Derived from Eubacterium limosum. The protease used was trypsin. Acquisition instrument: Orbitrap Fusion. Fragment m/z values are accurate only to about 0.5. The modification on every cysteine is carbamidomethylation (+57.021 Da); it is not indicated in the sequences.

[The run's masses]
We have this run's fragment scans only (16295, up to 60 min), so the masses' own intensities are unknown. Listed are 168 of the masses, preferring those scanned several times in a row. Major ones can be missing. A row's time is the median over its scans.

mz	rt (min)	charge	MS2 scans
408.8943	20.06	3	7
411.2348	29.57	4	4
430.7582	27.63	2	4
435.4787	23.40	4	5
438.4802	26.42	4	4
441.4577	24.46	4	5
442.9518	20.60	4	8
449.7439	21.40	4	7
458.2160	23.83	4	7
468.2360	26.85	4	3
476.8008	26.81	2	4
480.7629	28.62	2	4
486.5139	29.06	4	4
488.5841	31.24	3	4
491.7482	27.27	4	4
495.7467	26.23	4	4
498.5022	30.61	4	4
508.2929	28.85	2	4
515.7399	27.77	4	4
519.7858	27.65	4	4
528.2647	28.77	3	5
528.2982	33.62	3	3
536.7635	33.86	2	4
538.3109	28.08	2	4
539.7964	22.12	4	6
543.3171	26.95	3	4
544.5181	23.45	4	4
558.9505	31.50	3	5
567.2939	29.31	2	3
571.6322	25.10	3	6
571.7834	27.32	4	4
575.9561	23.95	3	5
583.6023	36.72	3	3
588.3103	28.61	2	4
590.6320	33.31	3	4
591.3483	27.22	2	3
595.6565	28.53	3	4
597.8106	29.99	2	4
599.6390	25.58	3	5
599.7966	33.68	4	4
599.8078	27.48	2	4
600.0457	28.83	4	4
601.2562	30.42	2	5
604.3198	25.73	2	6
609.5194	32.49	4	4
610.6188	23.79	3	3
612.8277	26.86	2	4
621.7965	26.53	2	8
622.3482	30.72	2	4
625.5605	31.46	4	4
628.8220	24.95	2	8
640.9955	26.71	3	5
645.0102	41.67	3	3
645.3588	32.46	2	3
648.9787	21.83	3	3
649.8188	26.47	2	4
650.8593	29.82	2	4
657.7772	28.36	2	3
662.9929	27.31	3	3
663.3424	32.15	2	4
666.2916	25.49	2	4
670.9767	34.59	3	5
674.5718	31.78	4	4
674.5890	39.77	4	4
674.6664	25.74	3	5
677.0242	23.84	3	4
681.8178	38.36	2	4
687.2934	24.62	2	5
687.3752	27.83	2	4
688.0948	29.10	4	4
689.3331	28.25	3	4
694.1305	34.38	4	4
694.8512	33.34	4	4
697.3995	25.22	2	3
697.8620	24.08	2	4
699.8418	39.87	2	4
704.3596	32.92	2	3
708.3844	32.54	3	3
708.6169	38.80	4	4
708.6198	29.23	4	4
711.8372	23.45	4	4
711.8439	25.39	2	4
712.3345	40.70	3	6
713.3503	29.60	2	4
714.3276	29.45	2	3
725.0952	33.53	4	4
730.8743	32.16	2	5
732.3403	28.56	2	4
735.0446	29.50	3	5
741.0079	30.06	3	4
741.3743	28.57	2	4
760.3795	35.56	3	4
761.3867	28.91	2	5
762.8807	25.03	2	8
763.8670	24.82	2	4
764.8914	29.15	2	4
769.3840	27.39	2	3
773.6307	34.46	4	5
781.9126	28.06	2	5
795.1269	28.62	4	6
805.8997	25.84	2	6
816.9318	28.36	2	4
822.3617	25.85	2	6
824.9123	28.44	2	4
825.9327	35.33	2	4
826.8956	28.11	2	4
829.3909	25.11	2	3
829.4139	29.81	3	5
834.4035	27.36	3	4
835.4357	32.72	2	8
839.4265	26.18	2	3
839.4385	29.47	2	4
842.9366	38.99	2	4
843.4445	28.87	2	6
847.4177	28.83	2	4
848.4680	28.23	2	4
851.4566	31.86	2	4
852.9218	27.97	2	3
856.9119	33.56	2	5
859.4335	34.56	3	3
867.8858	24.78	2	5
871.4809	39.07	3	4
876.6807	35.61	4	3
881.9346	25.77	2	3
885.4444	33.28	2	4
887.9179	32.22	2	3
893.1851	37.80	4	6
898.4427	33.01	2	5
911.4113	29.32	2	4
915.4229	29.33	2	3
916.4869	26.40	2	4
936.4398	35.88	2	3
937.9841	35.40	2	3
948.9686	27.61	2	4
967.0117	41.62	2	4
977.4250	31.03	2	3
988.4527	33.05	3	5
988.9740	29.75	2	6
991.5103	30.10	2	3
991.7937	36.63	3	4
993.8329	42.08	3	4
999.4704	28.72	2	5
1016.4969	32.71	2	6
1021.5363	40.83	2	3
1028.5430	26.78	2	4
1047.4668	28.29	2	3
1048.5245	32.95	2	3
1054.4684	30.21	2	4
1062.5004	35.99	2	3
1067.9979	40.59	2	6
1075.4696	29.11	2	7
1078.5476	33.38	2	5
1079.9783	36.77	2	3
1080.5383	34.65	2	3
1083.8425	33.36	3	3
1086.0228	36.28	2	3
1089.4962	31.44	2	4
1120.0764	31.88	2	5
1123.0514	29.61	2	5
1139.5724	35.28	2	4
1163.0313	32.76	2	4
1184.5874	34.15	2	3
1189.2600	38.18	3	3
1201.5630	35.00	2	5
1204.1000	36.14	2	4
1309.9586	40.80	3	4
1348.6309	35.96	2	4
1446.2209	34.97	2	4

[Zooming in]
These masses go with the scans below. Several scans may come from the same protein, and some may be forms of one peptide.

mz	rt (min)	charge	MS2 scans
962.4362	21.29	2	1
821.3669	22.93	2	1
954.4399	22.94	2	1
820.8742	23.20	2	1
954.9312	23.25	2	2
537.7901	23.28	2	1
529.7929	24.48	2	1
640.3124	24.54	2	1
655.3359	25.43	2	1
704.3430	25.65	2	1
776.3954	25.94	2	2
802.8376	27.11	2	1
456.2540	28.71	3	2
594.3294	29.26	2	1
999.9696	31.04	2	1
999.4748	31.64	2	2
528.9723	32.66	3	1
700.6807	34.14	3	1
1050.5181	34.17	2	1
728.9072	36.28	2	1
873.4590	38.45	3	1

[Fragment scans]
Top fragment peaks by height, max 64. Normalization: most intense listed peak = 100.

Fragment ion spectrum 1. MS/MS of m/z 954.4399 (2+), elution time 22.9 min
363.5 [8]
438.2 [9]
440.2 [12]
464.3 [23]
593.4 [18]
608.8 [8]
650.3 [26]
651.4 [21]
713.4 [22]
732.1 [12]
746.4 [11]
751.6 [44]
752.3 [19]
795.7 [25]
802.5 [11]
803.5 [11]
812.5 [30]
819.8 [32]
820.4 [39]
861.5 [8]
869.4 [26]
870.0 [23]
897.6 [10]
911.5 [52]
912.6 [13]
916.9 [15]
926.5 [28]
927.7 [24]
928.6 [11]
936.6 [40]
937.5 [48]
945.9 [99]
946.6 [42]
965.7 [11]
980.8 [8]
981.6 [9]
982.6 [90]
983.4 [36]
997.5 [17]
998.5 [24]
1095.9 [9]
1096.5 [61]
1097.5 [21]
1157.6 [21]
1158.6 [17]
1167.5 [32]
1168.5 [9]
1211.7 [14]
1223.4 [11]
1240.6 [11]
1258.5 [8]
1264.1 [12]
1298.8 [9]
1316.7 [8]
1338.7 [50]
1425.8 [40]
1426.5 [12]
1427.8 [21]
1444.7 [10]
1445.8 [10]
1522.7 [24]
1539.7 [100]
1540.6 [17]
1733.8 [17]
Fragment ions: y15 1539.7 | precursor-H2O 2+ 945.9 | y9 982.6 | y10 1096.5 | y8 911.5 | y13 1338.7 | y7 751.6 | y14 1425.8 | y9 M+1 983.4 | y11 1167.5 | y16 2+ 819.8 | b9 812.5 | b10 926.5 | y17 2+ 869.4 | y6 650.3 | y15-NH3 1522.7 | y4 464.3 | a8 or y14 2+ 713.4 | b12 1157.6 | y10 M+1 1097.5 | b15-NH3 1427.8 | y5 593.4 | y15 M+1 1540.6 | b18 1733.8 | b12 M+1 1158.6 | b11 997.5 | y8 M+1 912.6 | b13-H2O 1240.6 | b15 1444.7 | b15 M+1 1445.8 | y11 M+1 1168.5 | b14-NH3 1298.8 | y3 363.5
Best match: AVVVNSGNANACTGETGMR, almost certain
Source protein: Arginine biosynthesis bifunctional protein ArgJ (argJ, A0AAC9W4S9)

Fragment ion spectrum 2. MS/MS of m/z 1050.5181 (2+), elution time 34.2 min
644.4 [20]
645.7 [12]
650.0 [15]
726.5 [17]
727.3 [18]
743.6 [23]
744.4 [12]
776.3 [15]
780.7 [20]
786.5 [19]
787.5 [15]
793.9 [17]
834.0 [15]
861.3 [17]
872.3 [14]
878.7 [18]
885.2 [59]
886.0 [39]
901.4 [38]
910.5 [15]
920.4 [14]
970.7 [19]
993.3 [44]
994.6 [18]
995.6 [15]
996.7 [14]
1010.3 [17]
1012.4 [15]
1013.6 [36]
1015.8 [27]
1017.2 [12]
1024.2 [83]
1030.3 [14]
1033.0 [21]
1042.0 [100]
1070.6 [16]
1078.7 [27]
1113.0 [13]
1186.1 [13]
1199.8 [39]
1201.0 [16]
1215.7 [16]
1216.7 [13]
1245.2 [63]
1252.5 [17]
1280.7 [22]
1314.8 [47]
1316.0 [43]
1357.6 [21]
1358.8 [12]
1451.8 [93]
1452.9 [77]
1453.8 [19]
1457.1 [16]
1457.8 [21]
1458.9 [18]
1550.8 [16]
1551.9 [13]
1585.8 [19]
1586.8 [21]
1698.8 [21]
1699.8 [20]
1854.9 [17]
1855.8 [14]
Fragment ions: y14 1451.8 | y14 M+1 1452.9 | y17 2+ 885.2 | y13 1314.8 | y19 2+ 993.3 | y13 M+1 1316.0 | y12 1199.8 | b8 901.4 | y10 1013.6 | y7 743.6 | b16 1698.8 | b13 1357.6 | b15 M+1 1586.8 | y6 644.4 | b16 M+1 1699.8 | b15 1585.8 | b7 786.5 | b17 2+ 878.7 | b18 1854.9 | y7-NH3 or y14 2+ 726.5 | b11 1215.7 | y15 1550.8 | y12 M+1 1201.0 | y15 2+ 776.3 | b18 M+1 1855.8 | y15 M+1 1551.9 | b11 M+1 1216.7 | b13 M+1 1358.8 | y7 M+1 744.4
Best match: DTDSMVHDSVQAAVELGVVK, almost certain
Source protein: Pyruvate kinase (B2M23_14070, A0AAC9QVP6)

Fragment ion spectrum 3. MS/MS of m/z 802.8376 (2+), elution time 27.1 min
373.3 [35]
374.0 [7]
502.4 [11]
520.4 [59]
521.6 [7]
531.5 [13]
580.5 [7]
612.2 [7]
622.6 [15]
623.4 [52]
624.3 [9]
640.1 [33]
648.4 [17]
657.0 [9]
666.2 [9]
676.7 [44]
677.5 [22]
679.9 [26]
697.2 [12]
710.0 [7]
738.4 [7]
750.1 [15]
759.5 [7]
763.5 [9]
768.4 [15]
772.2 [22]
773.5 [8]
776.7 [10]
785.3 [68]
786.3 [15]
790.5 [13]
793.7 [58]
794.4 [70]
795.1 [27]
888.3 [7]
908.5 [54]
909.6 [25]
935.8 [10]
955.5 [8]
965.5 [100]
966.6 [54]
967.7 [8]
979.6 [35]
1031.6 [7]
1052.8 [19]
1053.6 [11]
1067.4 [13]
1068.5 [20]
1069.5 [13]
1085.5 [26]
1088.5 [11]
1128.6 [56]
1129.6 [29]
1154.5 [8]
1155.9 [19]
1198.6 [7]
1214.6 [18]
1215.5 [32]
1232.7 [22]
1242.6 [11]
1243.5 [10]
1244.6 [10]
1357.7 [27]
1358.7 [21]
Fragment ions: y8 965.5 | y4 520.4 | precursor-H2O 2+ 793.7 | y9 1128.6 | y7 908.5 | y8 M+1 966.6 | y3 373.3 | b5 640.1 | b10-NH3 1215.5 | y9 M+1 1129.6 | y11 1357.7 | b9 1085.5 | y7 M+1 909.6 | y11 M+1 1358.7 | b9-NH3 1068.5 | b10-H2O 1214.6 | y5 648.4 | b9-H2O 1067.4 | b9-NH3 M+1 1069.5 | b6 697.2 | y10 1242.6 | y4-H2O 502.4 | y10 M+1 1243.5 | a5 612.2
Best match: CSN[Deamidated]NYGPYQFPEK, more likely than not / CSNN[Deamidated]YGPYQFPEK, less likely
The peaks do not settle the modification site.
Source protein: dTDP-glucose 4,6-dehydratase (B2M23_07230, A0AAC9QSZ8)

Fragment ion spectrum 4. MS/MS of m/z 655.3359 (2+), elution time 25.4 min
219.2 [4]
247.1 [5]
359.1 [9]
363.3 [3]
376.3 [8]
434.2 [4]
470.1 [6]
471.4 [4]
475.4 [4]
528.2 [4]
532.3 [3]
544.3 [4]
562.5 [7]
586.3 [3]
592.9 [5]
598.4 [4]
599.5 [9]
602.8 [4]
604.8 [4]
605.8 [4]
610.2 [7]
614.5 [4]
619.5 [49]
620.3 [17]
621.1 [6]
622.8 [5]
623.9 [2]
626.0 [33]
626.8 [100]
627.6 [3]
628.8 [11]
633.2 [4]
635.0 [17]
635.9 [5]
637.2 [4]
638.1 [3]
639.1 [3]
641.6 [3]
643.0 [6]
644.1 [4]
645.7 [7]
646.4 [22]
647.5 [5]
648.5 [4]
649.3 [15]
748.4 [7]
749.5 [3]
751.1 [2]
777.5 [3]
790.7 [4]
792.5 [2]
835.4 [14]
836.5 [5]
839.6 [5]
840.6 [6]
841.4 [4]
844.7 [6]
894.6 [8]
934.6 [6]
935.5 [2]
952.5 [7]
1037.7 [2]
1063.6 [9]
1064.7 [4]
Fragment ions: precursor-H2O 2+ 646.4 | y7 649.3 | y9 835.4 | y11 1063.6 | b3 376.3 | y10 934.6 | b2 247.1 | y9 M+1 836.5 | y11 M+1 1064.7 | a2 219.2 | b4 475.4 | y4 434.2 | y3 363.3 | y10 M+1 935.5
Best match: FVEVSVSGAATDK, almost certain
Source protein: Arginine biosynthesis bifunctional protein ArgJ (argJ, A0AAC9W4S9)

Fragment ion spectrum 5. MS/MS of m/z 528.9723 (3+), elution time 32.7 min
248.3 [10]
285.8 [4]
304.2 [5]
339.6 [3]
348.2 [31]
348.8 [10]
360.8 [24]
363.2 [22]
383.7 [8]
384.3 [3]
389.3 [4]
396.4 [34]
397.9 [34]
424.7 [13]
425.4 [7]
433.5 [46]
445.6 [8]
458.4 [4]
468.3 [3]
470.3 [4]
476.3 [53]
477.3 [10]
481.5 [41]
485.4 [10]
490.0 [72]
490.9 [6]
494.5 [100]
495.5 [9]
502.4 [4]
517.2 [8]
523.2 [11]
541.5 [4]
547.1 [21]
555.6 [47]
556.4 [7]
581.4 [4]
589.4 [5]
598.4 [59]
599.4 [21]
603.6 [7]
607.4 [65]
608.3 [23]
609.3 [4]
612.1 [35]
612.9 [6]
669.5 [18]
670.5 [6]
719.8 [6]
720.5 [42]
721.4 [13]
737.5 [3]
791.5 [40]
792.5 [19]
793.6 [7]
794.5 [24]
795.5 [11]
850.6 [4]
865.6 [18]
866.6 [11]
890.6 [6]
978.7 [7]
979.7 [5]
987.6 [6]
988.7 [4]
Fragment ions: y9 2+ 494.5 | b9 2+ 490.0 | y5 607.4 | b5 598.4 | y4 476.3 | b10 2+ 555.6 | b8 2+ 433.5 | y6 720.5 | y7 791.5 | b11 2+ 612.1 | y7 2+ 396.4 | b7 2+ 397.9 | b6 2+ 348.2 | y6 2+ 360.8 | b7 794.5 | y5 M+1 608.3 | y3 363.2 | b5 M+1 599.4 | y7 M+1 792.5 | b8 865.6 | b12 2+ 669.5 | y6 M+1 721.4 | b8 M+1 866.6 | precursor-H2O 3+ 523.2 | b7 M+1 795.5 | b4 485.4 | y4 M+1 477.3 | y2 248.3 | b9 978.7 | y9 987.6 | y8 890.6 | y5-H2O 589.4 | b9 M+1 979.7 | y9 M+1 988.7 | y4-H2O 458.4 | b5-NH3 581.4 | b4-NH3 468.3
Best match: KELNIPVALMLDTK, almost certain
Source protein: Pyruvate kinase (B2M23_14070, A0AAC9QVP6)

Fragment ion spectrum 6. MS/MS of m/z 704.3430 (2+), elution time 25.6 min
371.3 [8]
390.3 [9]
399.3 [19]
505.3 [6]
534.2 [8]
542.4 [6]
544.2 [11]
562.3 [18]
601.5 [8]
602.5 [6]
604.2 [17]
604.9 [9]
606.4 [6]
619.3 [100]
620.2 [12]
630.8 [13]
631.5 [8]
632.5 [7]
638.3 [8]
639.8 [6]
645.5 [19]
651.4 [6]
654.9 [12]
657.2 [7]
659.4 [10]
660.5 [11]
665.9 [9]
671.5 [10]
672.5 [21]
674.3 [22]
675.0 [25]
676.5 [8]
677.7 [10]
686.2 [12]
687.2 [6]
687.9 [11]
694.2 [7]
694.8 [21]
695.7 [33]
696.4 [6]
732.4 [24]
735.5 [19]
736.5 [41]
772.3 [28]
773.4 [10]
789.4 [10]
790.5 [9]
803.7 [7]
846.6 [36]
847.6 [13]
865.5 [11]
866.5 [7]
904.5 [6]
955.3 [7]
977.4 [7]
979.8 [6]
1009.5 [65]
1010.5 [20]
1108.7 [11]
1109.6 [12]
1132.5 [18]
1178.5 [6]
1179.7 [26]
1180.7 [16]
Fragment ions: y6 619.3 | y9 1009.5 | y8 or b8 846.6 | precursor-H2O 2+ 695.7 | y7 732.4 | y9 M+1 1010.5 | b4 399.3 | y5 or b5 562.3 | b11 1132.5 | y6 M+1 620.2 | y10 1108.7 | y5-H2O or b5-H2O 544.2 | b6-NH3 659.4 | b7 789.4 | y3 390.3 | a4 371.3 | b6 676.5
Best match: LGEVYNIGGN[Deamidated]NEK, about even / LGEVYNIGGNN[Deamidated]EK, less likely
The peaks do not settle the modification site.
Source protein: dTDP-glucose 4,6-dehydratase (B2M23_07230, A0AAC9QSZ8)

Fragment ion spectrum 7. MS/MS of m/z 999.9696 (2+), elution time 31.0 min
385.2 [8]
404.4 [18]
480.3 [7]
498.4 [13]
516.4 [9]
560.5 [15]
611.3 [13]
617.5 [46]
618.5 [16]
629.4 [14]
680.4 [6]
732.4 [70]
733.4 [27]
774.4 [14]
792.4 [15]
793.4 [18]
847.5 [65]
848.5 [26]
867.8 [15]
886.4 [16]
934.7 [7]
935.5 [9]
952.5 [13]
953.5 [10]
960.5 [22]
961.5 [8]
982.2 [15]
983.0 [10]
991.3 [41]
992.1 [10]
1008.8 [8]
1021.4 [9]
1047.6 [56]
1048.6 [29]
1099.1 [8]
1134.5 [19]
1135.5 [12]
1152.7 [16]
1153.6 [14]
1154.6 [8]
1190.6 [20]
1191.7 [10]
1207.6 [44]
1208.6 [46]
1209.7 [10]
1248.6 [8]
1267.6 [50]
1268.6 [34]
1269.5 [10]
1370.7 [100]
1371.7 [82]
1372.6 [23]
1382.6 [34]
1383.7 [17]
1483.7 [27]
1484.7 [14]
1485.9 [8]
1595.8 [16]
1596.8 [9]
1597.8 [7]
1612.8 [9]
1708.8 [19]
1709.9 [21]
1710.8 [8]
Fragment ions: y13 1370.7 | y13 M+1 1371.7 | y8 732.4 | y9 847.5 | y11 1047.6 | b11 1267.6 | y7 617.5 | y12 1207.6 | precursor-H2O 2+ 991.3 | b11 M+1 1268.6 | b12 1382.6 | y11 M+1 1048.6 | y14 1483.7 | y8 M+1 733.4 | y9 M+1 848.5 | y10 960.5 | b16 M+1 1709.9 | y12-NH3 1190.6 | b10-H2O 1134.5 | b16 1708.8 | y4 404.4 | b12 M+1 1383.7 | y7 M+1 618.5 | b15 or y15-NH3 1595.8 | b10 1152.7 | y6 560.5 | b7 792.4 | b6 629.4 | b7-H2O 774.4 | b10 M+1 1153.6 | y14 M+1 1484.7 | b6-H2O 611.3 | b8 952.5 | b5-H2O 498.4 | b10-H2O M+1 1135.5 | y12-NH3 M+1 1191.7 | b8 M+1 953.5 | b5 516.4 | b9-H2O 1021.4 | y15 1612.8 | y10 M+1 961.5 | y18-H2O 2+ 934.7
Best match: IDGTEIYCSIDN[Deamidated]GGVLGSK, almost certain
Source protein: Pyruvate kinase (B2M23_14070, A0AAC9QVP6)

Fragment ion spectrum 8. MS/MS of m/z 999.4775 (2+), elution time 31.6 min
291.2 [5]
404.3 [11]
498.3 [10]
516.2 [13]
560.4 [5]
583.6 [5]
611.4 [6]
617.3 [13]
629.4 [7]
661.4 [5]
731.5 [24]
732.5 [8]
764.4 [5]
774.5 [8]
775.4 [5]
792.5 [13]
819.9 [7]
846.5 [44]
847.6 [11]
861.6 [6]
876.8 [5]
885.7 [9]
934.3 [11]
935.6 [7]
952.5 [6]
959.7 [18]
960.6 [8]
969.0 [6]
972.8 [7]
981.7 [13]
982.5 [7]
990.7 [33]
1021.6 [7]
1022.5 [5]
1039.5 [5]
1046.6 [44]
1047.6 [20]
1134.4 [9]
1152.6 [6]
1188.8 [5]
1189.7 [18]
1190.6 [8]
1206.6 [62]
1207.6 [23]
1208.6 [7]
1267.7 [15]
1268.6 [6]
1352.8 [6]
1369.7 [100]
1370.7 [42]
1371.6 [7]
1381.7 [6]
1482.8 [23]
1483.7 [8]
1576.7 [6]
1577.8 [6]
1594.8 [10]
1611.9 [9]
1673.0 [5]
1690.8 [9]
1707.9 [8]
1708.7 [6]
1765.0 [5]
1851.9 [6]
Compared with scan 7, the neutral mass is about 0.98 Da lighter. Shared peaks include that scan's b6, b7, b8, b10, b11, y4, y6 and y7.
Fragment ions: y13 1369.7 | y12 1206.6 | y9 846.5 | y11 1046.6 | y13 M+1 1370.7 | precursor-H2O 2+ 990.7 | y8 731.5 | y14 1482.8 | y12 M+1 1207.6 | y11 M+1 1047.6 | y10 959.7 | y12-NH3 1189.7 | b11 1267.7 | b7 792.5 | b5 516.2 | y7 617.3 | y9 M+1 847.6 | y4 404.3 | b15 1594.8 | b5-H2O 498.3 | y15 1611.9 | y17 2+ 885.7 | b16-NH3 1690.8 | b16 1707.9 | y8 M+1 732.5 | y14 M+1 1483.7 | b7-H2O 774.5 | y12-NH3 M+1 1190.6 | y10 M+1 960.6 | b6 629.4 | b9-H2O 1021.6 | y13-NH3 1352.8 | b6-H2O 611.4 | b8 952.5 | b12 1381.7 | b15-NH3 1577.8 | b11 M+1 1268.6 | b10 1152.6 | b18 1851.9 | b15-H2O 1576.7 | b16 M+1 1708.7 | b9 1039.5 | y3 291.2 | b17 1765.0 | a7 764.4 | y6 560.4
Best match: IDGTEIYCSIDNGGVLGSK, almost certain
Source protein: Pyruvate kinase (B2M23_14070, A0AAC9QVP6)

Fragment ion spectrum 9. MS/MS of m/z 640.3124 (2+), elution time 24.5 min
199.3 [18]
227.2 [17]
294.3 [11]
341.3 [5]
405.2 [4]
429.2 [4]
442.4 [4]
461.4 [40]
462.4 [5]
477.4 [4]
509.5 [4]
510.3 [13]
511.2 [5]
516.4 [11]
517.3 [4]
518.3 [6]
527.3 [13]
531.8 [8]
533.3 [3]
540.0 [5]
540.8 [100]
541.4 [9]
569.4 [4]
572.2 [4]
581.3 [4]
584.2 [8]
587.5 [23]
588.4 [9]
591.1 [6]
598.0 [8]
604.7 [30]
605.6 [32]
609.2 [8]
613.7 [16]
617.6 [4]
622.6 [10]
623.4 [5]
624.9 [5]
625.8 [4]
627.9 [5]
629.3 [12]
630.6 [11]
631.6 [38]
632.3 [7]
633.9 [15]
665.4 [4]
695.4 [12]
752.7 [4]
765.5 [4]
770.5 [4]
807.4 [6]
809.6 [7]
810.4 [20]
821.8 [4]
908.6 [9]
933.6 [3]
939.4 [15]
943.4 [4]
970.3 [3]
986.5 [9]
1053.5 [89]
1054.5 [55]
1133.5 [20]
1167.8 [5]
Fragment ions: y9 1053.5 | y9 M+1 1054.5 | y8-H2O 2+ 461.4 | precursor-H2O 2+ 631.6 | y7 810.4 | b10 1133.5 | a2 199.3 | b2 227.2 | y8 939.4 | y9 2+ 527.3 | y4 510.3 | y6 695.4 | y2 294.3 | b9 986.5 | b3 341.3 | y4 M+1 511.2 | y5 581.3 | a4 442.4 | b7 770.5 | y3-H2O 405.2
Best match: LINEDNASEFK, almost certain
Source protein: Pyruvate kinase (B2M23_14070, A0AAC9QVP6)

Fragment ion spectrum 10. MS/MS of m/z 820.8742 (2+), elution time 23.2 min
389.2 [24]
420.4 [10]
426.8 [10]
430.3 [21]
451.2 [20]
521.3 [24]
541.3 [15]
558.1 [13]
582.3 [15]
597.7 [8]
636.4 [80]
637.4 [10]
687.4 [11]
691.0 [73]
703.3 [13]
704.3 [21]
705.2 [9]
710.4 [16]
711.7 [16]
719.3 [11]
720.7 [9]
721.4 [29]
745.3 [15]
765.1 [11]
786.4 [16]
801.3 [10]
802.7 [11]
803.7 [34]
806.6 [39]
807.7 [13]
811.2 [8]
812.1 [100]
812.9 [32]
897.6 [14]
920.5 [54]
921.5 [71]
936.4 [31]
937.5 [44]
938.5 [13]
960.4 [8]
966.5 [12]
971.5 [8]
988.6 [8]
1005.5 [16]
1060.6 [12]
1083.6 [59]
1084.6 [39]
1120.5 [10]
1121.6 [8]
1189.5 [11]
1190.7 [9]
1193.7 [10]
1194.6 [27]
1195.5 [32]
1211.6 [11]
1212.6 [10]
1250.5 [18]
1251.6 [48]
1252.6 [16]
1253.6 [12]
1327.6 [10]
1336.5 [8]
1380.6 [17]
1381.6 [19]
Fragment ions: precursor-H2O 2+ 812.1 | y6 636.4 | y10 1083.6 | y9 920.5 | y8 806.6 | y10 M+1 1084.6 | b6 721.4 | y11-NH3 1194.6 | y5 521.3 | b6-NH3 704.3 | b4 430.3 | b9 1005.5 | b5-NH3 541.3 | b6-H2O 703.3 | y8 M+1 807.7 | y11 1211.6 | y11 M+1 1212.6 | y4 420.4 | y6 M+1 637.4 | b10 1120.5 | b6-NH3 M+1 705.2 | b12 1336.5 | b9-NH3 988.6 | b10 M+1 1121.6
Best match: LSNDQYNGIDTDASK, almost certain
Source protein: dTDP-glucose 4,6-dehydratase (B2M23_07230, A0AAC9QSZ8)

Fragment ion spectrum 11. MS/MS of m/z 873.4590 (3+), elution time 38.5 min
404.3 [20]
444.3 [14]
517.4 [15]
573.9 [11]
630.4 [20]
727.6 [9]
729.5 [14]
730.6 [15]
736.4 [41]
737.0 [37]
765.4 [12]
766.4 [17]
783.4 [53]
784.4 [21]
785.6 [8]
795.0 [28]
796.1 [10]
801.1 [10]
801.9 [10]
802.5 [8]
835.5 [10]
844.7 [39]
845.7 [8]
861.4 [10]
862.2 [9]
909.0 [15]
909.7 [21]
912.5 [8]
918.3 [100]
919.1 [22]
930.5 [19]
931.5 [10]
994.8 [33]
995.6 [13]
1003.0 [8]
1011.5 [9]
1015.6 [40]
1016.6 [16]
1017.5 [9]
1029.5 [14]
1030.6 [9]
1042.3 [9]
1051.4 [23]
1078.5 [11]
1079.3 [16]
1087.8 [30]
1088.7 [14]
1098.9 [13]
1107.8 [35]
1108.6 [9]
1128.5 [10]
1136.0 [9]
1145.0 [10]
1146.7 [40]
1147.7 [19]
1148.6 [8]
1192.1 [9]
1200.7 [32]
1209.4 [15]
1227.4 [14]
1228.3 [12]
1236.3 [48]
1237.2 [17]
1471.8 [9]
Fragment ions: y17 2+ 918.3 | b7 783.4 | b23 2+ 1236.3 | b13 2+ 736.4 | y10 1015.6 | y11 1146.7 | y16 2+ 844.7 | b20 2+ 1107.8 | b18 2+ 994.8 | b22 2+ 1200.7 | y20 2+ 1087.8 | y15 2+ 795.0 | b19 2+ 1051.4 | b7 M+1 784.4 | y4 404.3 | y6 630.4 | b8 930.5 | y11 M+1 1147.7 | b7-NH3 766.4 | y10 M+1 1016.6 | y5 517.4 | y22 2+ 1209.4 | y7 729.5 | b23-H2O 2+ 1227.4 | b9 1029.5 | b4 444.3 | b7-H2O 765.4 | y11 2+ 573.9 | y16-H2O 2+ 835.5 | b8 M+1 931.5 | b13-H2O 2+ 727.6 | b9 M+1 1030.6 | b13 1471.8 | b8-H2O 912.5
Best match: SIENPEIFVQTNVMGTQVLLDAAK at M+1, almost certain
Source protein: dTDP-glucose 4,6-dehydratase (B2M23_07230, A0AAC9QSZ8)

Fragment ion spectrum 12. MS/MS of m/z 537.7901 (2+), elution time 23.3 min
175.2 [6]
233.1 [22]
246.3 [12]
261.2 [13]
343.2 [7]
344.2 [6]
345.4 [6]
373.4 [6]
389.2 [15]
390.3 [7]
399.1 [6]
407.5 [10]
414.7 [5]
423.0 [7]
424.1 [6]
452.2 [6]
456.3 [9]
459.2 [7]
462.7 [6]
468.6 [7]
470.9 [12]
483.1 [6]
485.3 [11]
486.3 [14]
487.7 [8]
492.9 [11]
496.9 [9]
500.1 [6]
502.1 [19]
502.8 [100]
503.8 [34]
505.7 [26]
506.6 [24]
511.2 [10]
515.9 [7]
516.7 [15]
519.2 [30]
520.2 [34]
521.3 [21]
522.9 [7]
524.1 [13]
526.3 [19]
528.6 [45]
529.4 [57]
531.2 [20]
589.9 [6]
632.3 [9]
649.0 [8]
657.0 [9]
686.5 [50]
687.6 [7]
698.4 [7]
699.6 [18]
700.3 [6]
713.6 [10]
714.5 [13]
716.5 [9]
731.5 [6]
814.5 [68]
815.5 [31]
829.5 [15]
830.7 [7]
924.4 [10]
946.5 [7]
Fragment ions: y8 814.5 | y7 686.5 | precursor-H2O 2+ 528.6 | y8 M+1 815.5 | a2 233.1 | b3 389.2 | b8 829.5 | b5-NH3 486.3 | b2 261.2 | y2 246.3 | b5-H2O 485.3 | y7 M+1 687.6 | y4 459.2 | y1 175.2
Best match: M[Oxidation]IQGGLNVAR, almost certain
Source protein: Pyruvate kinase (B2M23_14070, A0AAC9QVP6)

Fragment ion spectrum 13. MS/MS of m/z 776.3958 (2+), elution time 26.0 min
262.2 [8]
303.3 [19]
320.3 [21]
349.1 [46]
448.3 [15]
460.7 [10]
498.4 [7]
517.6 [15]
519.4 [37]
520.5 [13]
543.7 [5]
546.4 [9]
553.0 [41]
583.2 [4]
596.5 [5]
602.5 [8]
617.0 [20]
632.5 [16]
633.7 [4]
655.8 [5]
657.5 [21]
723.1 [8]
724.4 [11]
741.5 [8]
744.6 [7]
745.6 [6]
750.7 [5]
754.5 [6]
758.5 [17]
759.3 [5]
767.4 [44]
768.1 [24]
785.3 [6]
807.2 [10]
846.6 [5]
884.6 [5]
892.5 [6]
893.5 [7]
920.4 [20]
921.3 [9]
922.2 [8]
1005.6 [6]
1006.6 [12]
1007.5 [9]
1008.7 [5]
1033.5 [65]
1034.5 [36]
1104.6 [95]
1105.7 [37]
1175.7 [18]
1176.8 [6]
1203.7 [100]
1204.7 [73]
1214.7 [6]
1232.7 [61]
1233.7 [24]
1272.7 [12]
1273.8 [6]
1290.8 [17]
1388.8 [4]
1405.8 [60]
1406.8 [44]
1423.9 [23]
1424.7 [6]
Fragment ions: b10 1203.7 | b9 1104.6 | b10 M+1 1204.7 | b8 1033.5 | y11 1232.7 | b12 1405.8 | y3 349.1 | precursor-H2O 2+ 767.4 | b12 M+1 1406.8 | b9 2+ 553.0 | b9 M+1 1105.7 | y5 519.4 | b8 M+1 1034.5 | y11 M+1 1233.7 | b2 320.3 | b7 920.4 | y11 2+ 617.0 | b2-NH3 303.3 | a10 1175.7 | b11 1290.8 | y6 632.5 | y4 448.3 | b8 2+ 517.6 | y5 M+1 520.5 | y9 1006.6 | b11-H2O 1272.7 | b7 2+ 460.7 | b6 807.2 | y9 M+1 1007.5 | b7 M+1 921.3 | b4 546.4 | y2 262.2 | b10 2+ 602.5 | y11-H2O 1214.7 | a8 1005.6 | a7 892.5 | y8 846.6 | y6 M+1 633.7
Best match: YRPECTILAVSDK, almost certain
Source protein: Pyruvate kinase (B2M23_14070, A0AAC9QVP6)

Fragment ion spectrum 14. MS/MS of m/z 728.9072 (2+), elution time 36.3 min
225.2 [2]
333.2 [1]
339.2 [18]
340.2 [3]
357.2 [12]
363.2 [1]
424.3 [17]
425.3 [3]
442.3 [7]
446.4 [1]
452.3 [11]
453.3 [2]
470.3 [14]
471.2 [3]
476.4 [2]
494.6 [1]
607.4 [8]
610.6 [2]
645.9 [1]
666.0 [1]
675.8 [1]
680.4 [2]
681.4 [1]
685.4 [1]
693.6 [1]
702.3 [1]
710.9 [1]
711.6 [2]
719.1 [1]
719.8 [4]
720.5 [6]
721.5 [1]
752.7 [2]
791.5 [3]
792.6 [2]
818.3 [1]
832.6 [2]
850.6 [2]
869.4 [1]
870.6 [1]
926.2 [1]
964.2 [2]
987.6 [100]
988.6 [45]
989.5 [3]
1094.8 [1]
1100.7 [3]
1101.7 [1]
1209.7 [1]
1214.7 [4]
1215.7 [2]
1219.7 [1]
Against scan 5, the neutral mass is about 128.10 Da lighter. Recurring here: scan 5's y4, y5, y7 and y9. Moved by the same mass: that scan's b4 to 357.2 (b3 here), b5 to 470.3 (b4 here), b9 to 850.6 (b8 here).
Fragment ions: y9 987.6 | y9 M+1 988.6 | b3-H2O 339.2 | b4 470.3 | b3 357.2 | b4-H2O 452.3 | y5 607.4 | a4 442.3 | y11 1214.7 | precursor-H2O 2+ 719.8 | b4 M+1 471.2 | y7 791.5 | y10 1100.7 | b2-H2O 225.2 | y4 476.4 | y11 M+1 1215.7 | b8 850.6 | y7 M+1 792.6 | y10 M+1 1101.7
Best match: ELNIPVALMLDTK, almost certain
Source protein: Pyruvate kinase (B2M23_14070, A0AAC9QVP6)

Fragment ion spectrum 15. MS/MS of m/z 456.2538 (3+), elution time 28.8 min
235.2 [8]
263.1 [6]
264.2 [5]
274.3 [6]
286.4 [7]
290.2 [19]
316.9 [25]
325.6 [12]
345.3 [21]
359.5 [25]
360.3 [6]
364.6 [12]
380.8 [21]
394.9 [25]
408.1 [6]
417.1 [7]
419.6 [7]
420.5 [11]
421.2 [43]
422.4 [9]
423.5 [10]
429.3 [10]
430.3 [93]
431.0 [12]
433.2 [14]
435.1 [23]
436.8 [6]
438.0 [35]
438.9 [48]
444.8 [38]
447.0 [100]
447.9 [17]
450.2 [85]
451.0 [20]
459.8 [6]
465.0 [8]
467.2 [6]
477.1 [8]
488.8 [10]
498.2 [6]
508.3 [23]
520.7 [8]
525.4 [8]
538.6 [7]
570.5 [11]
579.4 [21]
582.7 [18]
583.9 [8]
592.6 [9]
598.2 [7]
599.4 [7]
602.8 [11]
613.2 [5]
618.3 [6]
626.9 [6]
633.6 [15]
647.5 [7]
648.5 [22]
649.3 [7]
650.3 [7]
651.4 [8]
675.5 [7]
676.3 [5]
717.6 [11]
Fragment ions: b8 2+ 430.3 | precursor-H2O 3+ 450.2 | y3 421.2 | b7 2+ 394.9 | b6 2+ 359.5 | y4 508.3 | y5 579.4 | y6 2+ 325.6 | b6 717.6 | y6 650.3 | b5 618.3 | y2 274.3
Best match: QKVDFVAASFVR, almost certain
Source protein: Pyruvate kinase (B2M23_14070, A0AAC9QVP6)

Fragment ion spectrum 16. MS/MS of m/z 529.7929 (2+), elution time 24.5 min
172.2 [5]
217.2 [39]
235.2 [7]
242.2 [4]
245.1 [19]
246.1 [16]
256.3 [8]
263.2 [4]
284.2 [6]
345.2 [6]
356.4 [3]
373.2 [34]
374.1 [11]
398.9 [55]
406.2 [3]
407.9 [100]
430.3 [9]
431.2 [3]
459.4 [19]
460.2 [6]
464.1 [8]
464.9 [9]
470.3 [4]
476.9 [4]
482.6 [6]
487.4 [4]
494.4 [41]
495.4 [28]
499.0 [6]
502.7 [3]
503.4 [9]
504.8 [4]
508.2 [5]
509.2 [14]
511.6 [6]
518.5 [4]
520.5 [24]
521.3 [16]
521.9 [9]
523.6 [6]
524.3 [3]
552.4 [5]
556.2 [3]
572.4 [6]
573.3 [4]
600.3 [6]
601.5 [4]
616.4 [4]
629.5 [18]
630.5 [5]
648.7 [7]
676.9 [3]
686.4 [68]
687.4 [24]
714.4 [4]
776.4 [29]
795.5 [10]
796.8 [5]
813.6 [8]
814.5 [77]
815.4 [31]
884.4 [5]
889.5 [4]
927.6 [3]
Against scan 12, the neutral mass is about 15.99 Da lighter. Shared peaks include scan 12's y4, y7 and y8. Shifted by that mass: that scan's b2 to 245.1, b3 to 373.2, b8 to 813.6.
Fragment ions: y8 2+ 407.9 | y8 814.5 | y7 686.4 | a2 217.2 | b3 373.2 | y8 M+1 815.4 | y7 M+1 687.4 | b2 245.1 | y4 459.4 | y6 629.5 | b3 M+1 374.1 | b8-H2O 795.5 | b4 430.3 | b8 813.6 | y4 M+1 460.2 | b6 600.3 | b9 884.4 | y6 M+1 630.5 | b5 487.4 | b5-NH3 470.3 | b7 714.4 | b4 M+1 431.2 | y9 927.6
Best match: MIQGGLNVAR, almost certain
Source protein: Pyruvate kinase (B2M23_14070, A0AAC9QVP6)

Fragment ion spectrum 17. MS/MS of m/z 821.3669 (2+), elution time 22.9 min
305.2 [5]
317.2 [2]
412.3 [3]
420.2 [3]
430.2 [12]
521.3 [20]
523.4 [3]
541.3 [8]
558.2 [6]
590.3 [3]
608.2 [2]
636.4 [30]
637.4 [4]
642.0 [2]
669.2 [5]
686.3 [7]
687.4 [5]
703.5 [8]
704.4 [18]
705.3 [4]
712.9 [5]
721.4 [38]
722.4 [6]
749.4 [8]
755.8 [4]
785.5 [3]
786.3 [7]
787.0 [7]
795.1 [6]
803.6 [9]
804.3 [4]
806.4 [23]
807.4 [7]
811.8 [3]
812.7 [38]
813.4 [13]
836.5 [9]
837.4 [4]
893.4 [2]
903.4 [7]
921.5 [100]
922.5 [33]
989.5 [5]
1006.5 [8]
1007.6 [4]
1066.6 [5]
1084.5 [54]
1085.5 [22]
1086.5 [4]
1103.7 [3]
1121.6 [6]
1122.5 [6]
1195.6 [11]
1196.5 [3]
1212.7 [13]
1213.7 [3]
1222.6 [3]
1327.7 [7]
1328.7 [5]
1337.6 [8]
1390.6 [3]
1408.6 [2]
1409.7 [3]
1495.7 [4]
Compared with scan 10, this peptide measures about 0.99 Da heavier. The peaks in common include scan 10's b4, y4, y5, y6 and y8.
Fragment ions: y9 921.5 | y10 1084.5 | precursor-H2O 2+ 812.7 | b6 or y13 2+ 721.4 | y9 M+1 922.5 | y6 636.4 | y8 806.4 | y10 M+1 1085.5 | y5 521.3 | b6-NH3 704.4 | y11 1212.7 | b4 430.2 | y11-NH3 1195.6 | b7 836.5 | y7 749.4 | b6-H2O 703.5 | b12 1337.6 | b5-NH3 541.3 | b9 1006.5 | y12 1327.7 | y9-H2O 903.4 | y8 M+1 807.4 | b10 1121.6 | b5 558.2 | b9-NH3 989.5 | y10-H2O 1066.6 | y3 305.2 | y12 M+1 1328.7 | b14 1495.7 | b9 M+1 1007.6 | b6-NH3 M+1 705.3 | y6 M+1 637.4 | b7 M+1 837.4 | y4 420.2 | y11-NH3 M+1 1196.5 | y11 M+1 1213.7 | b4-H2O 412.3 | b13-H2O 1390.6 | b11 1222.6 | b13 1408.6 | b8 893.4
Best match: LSNDQYN[Deamidated]GIDTDASK, highly likely
Source protein: dTDP-glucose 4,6-dehydratase (B2M23_07230, A0AAC9QSZ8)

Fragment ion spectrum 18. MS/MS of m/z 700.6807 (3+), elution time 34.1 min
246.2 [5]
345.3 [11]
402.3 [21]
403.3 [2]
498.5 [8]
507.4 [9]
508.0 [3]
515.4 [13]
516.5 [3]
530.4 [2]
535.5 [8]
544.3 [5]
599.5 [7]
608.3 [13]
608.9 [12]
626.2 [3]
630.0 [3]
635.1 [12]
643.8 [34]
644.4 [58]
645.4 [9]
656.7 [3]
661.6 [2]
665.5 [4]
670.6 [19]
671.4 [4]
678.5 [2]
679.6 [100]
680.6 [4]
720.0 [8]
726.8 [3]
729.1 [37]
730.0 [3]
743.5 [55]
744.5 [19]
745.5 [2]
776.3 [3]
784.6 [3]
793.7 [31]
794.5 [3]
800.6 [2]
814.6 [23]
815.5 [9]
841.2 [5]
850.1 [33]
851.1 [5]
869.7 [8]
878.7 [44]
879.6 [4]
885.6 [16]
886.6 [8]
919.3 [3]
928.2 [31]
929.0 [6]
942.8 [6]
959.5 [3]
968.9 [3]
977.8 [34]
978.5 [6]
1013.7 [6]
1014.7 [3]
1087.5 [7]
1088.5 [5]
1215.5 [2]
The same neutral mass as scan 2, at another charge and at about the same time. Shared peaks include scan 2's b11, b17 2+, y6, y7 and y10.
Fragment ions: b13 2+ 679.6 | y6 644.4 | y7 743.5 | b17 2+ 878.7 | b14 2+ 729.1 | b19 2+ 977.8 | b12 2+ 643.8 | b16 2+ 850.1 | b15 2+ 793.7 | b18 2+ 928.2 | y8 814.6 | y4 402.3 | b13-H2O 2+ 670.6 | y7 M+1 744.5 | y9 885.6 | b11 2+ 608.3 | y5 515.4 | b12-H2O 2+ 635.1 | y3 345.3 | y8 M+1 815.5 | y6 M+1 645.4 | y10 2+ 507.4 | b14-H2O 2+ 720.0 | y9 M+1 886.6 | b10 1087.5 | y10 1013.7 | y18 2+ 942.8 | b10 2+ 544.3 | b10 M+1 1088.5 | y2 246.2 | y10 M+1 1014.7 | y5 M+1 516.5 | y4 M+1 403.3 | b11 1215.5
Best match: DTDSMVHDSVQAAVELGVVK, almost certain
Source protein: Pyruvate kinase (B2M23_14070, A0AAC9QVP6)

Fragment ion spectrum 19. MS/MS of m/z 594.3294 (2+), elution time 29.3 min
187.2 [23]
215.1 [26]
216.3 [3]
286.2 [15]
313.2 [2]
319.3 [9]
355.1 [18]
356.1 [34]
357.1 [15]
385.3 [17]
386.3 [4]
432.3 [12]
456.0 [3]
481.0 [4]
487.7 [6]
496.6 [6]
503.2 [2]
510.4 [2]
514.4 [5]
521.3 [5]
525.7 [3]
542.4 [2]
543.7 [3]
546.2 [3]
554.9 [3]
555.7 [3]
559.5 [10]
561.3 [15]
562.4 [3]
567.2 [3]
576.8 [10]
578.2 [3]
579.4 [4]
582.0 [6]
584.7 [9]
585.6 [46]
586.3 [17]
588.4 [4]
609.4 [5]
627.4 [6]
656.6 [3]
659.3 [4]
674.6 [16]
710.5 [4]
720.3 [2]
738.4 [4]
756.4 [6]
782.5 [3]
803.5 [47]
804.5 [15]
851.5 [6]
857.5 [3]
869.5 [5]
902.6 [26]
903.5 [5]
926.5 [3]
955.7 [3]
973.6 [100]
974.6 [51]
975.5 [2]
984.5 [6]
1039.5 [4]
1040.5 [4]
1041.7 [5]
Fragment ions: y9 973.6 | y9 M+1 974.6 | y7 803.5 | precursor-H2O 2+ 585.6 | y8 902.6 | b2 215.1 | a2 or y2-NH3 187.2 | b4 385.3 | y6 674.6 | b3 286.2 | y7 M+1 804.5 | y5 561.3 | y4 432.3 | y3 319.3 | b9 984.5 | b8-H2O 851.5 | b7 756.4 | b6 627.4 | b10 1041.7 | b8 869.5 | y8 M+1 903.5 | b6-H2O 609.4 | b5 514.4 | b7-H2O 738.4 | b4 M+1 386.3 | y5 M+1 562.4 | y9-H2O 955.7
Best match: TIAVEIELDGK, almost certain
Source protein: Arginine biosynthesis bifunctional protein ArgJ (argJ, A0AAC9W4S9)

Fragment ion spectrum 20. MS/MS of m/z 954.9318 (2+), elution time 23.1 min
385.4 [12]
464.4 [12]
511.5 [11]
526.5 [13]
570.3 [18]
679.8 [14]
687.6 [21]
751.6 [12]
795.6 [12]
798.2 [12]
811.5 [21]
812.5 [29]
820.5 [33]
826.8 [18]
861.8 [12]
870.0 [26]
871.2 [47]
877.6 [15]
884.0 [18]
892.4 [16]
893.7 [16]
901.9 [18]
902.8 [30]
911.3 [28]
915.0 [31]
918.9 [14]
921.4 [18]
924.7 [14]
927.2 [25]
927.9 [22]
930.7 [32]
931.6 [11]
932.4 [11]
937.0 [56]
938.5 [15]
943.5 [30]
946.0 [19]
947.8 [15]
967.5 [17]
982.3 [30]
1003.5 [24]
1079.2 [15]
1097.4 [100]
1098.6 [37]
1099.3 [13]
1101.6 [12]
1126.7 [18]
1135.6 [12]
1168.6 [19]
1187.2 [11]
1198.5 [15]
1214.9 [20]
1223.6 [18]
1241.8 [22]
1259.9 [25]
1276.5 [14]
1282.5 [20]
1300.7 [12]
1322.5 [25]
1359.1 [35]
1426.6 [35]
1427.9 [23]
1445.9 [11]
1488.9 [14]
Against scan 1, the neutral mass is about 0.98 Da heavier. Shared peaks include that scan's b9, y4, y7, y8 and y9.
Fragment ions: y10 1097.4 | y10 M+1 1098.6 | y14 1426.6 | y16 2+ 820.5 | y9 982.3 | b9 812.5 | y8 911.3 | y17 2+ 870.0 | y13-NH3 1322.5 | y12 1282.5 | precursor-H2O 2+ 946.0 | y11 1168.6 | b6 570.3 | y7 751.6 | y4 464.4
Best match: AVVVNSGNAN[Deamidated]ACTGETGMR, almost certain
Source protein: Arginine biosynthesis bifunctional protein ArgJ (argJ, A0AAC9W4S9)

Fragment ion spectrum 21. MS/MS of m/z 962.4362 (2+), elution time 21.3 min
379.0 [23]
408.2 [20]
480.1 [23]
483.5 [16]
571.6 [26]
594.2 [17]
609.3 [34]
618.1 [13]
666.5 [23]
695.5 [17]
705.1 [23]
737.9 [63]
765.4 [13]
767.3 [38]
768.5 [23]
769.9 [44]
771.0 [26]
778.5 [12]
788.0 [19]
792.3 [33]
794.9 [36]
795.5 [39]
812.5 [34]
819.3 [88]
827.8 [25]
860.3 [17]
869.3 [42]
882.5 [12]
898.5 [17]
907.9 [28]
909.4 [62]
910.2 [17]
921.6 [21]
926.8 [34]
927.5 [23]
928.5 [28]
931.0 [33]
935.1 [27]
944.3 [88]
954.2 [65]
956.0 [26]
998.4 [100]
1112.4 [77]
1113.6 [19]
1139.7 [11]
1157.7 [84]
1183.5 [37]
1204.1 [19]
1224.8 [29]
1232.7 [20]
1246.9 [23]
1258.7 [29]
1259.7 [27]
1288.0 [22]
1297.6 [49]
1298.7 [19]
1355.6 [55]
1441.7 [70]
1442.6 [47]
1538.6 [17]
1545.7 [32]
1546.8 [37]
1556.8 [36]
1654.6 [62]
Compared with scan 1, this peptide measures about 15.99 Da heavier. The peaks in common include that scan's b9 and b12. Shifted by that mass: that scan's y3 to 379.0, y4 to 480.1, y5 to 609.3, y6 to 666.5, y7 to 767.3.
Fragment ions: y9 998.4 | b12 1157.7 | y10 1112.4 | y14 1441.7 | y16 1654.6 | y12 1297.6 | y14 M+1 1442.6 | y7 767.3 | b16 M+1 1546.8 | y11 1183.5 | y5 609.3 | b9 812.5 | b16 1545.7 | b13 1258.7 | b13 M+1 1259.7 | y16 2+ 827.8 | y3 379.0 | y4 480.1 | y7 M+1 768.5 | y6 666.5 | y8 927.5 | y10 M+1 1113.6 | y15-NH3 1538.6 | a10 898.5 | b5 483.5 | y15 2+ 778.5 | b12-H2O 1139.7
Best match: AVVVNSGNANACTGETGM[Oxidation]R, almost certain
Source protein: Arginine biosynthesis bifunctional protein ArgJ (argJ, A0AAC9W4S9)

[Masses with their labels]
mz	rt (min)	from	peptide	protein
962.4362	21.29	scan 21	AVVVNSGNANACTGETGM[Oxidation]R	argJ
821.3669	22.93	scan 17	LSNDQYN[Deamidated]GIDTDASK	dTDP-glucose 4,6-dehydratase (A0AAC9QSZ8)
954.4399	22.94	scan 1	AVVVNSGNANACTGETGMR	argJ
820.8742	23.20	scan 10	LSNDQYNGIDTDASK	dTDP-glucose 4,6-dehydratase (A0AAC9QSZ8)
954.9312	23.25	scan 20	AVVVNSGNAN[Deamidated]ACTGETGMR	argJ
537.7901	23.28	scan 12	M[Oxidation]IQGGLNVAR	Pyruvate kinase (A0AAC9QVP6)
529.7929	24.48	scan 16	MIQGGLNVAR	Pyruvate kinase (A0AAC9QVP6)
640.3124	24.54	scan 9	LINEDNASEFK	Pyruvate kinase (A0AAC9QVP6)
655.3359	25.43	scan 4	FVEVSVSGAATDK	argJ
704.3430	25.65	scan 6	LGEVYNIGGN[Deamidated]NEK (site uncertain)	dTDP-glucose 4,6-dehydratase (A0AAC9QSZ8)
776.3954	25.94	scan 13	YRPECTILAVSDK	Pyruvate kinase (A0AAC9QVP6)
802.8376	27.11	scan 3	CSN[Deamidated]NYGPYQFPEK (site uncertain)	dTDP-glucose 4,6-dehydratase (A0AAC9QSZ8)
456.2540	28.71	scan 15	QKVDFVAASFVR	Pyruvate kinase (A0AAC9QVP6)
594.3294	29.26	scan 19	TIAVEIELDGK	argJ
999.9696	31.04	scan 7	IDGTEIYCSIDN[Deamidated]GGVLGSK	Pyruvate kinase (A0AAC9QVP6)
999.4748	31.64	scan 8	IDGTEIYCSIDNGGVLGSK	Pyruvate kinase (A0AAC9QVP6)
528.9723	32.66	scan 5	KELNIPVALMLDTK	Pyruvate kinase (A0AAC9QVP6)
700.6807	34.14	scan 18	DTDSMVHDSVQAAVELGVVK	Pyruvate kinase (A0AAC9QVP6)
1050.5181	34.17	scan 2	DTDSMVHDSVQAAVELGVVK	Pyruvate kinase (A0AAC9QVP6)
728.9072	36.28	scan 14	ELNIPVALMLDTK	Pyruvate kinase (A0AAC9QVP6)
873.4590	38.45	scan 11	SIENPEIFVQTNVMGTQVLLDAAK at M+1	dTDP-glucose 4,6-dehydratase (A0AAC9QSZ8)

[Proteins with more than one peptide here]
- Scans 1, 4, 19, 20 and 21: 3 peptides of Arginine biosynthesis bifunctional protein ArgJ (argJ, A0AAC9W4S9). These scans cover residues 71-89, 160-170 and 284-296 of its 410 residues.
- Scans 2, 5, 7, 8, 9, 12, 13, 14, 15, 16 and 18: 8 peptides of Pyruvate kinase (B2M23_14070, A0AAC9QVP6). These scans cover residues 23-32, 55-68, 135-153, 182-193, 388-400, 423-442 and 490-500 of its 580 residues.
- Scans 3, 6, 10, 11 and 17: 4 peptides of dTDP-glucose 4,6-dehydratase (B2M23_07230, A0AAC9QSZ8). These scans cover residues 91-114, 192-204, 250-262 and 279-293 of its 368 residues.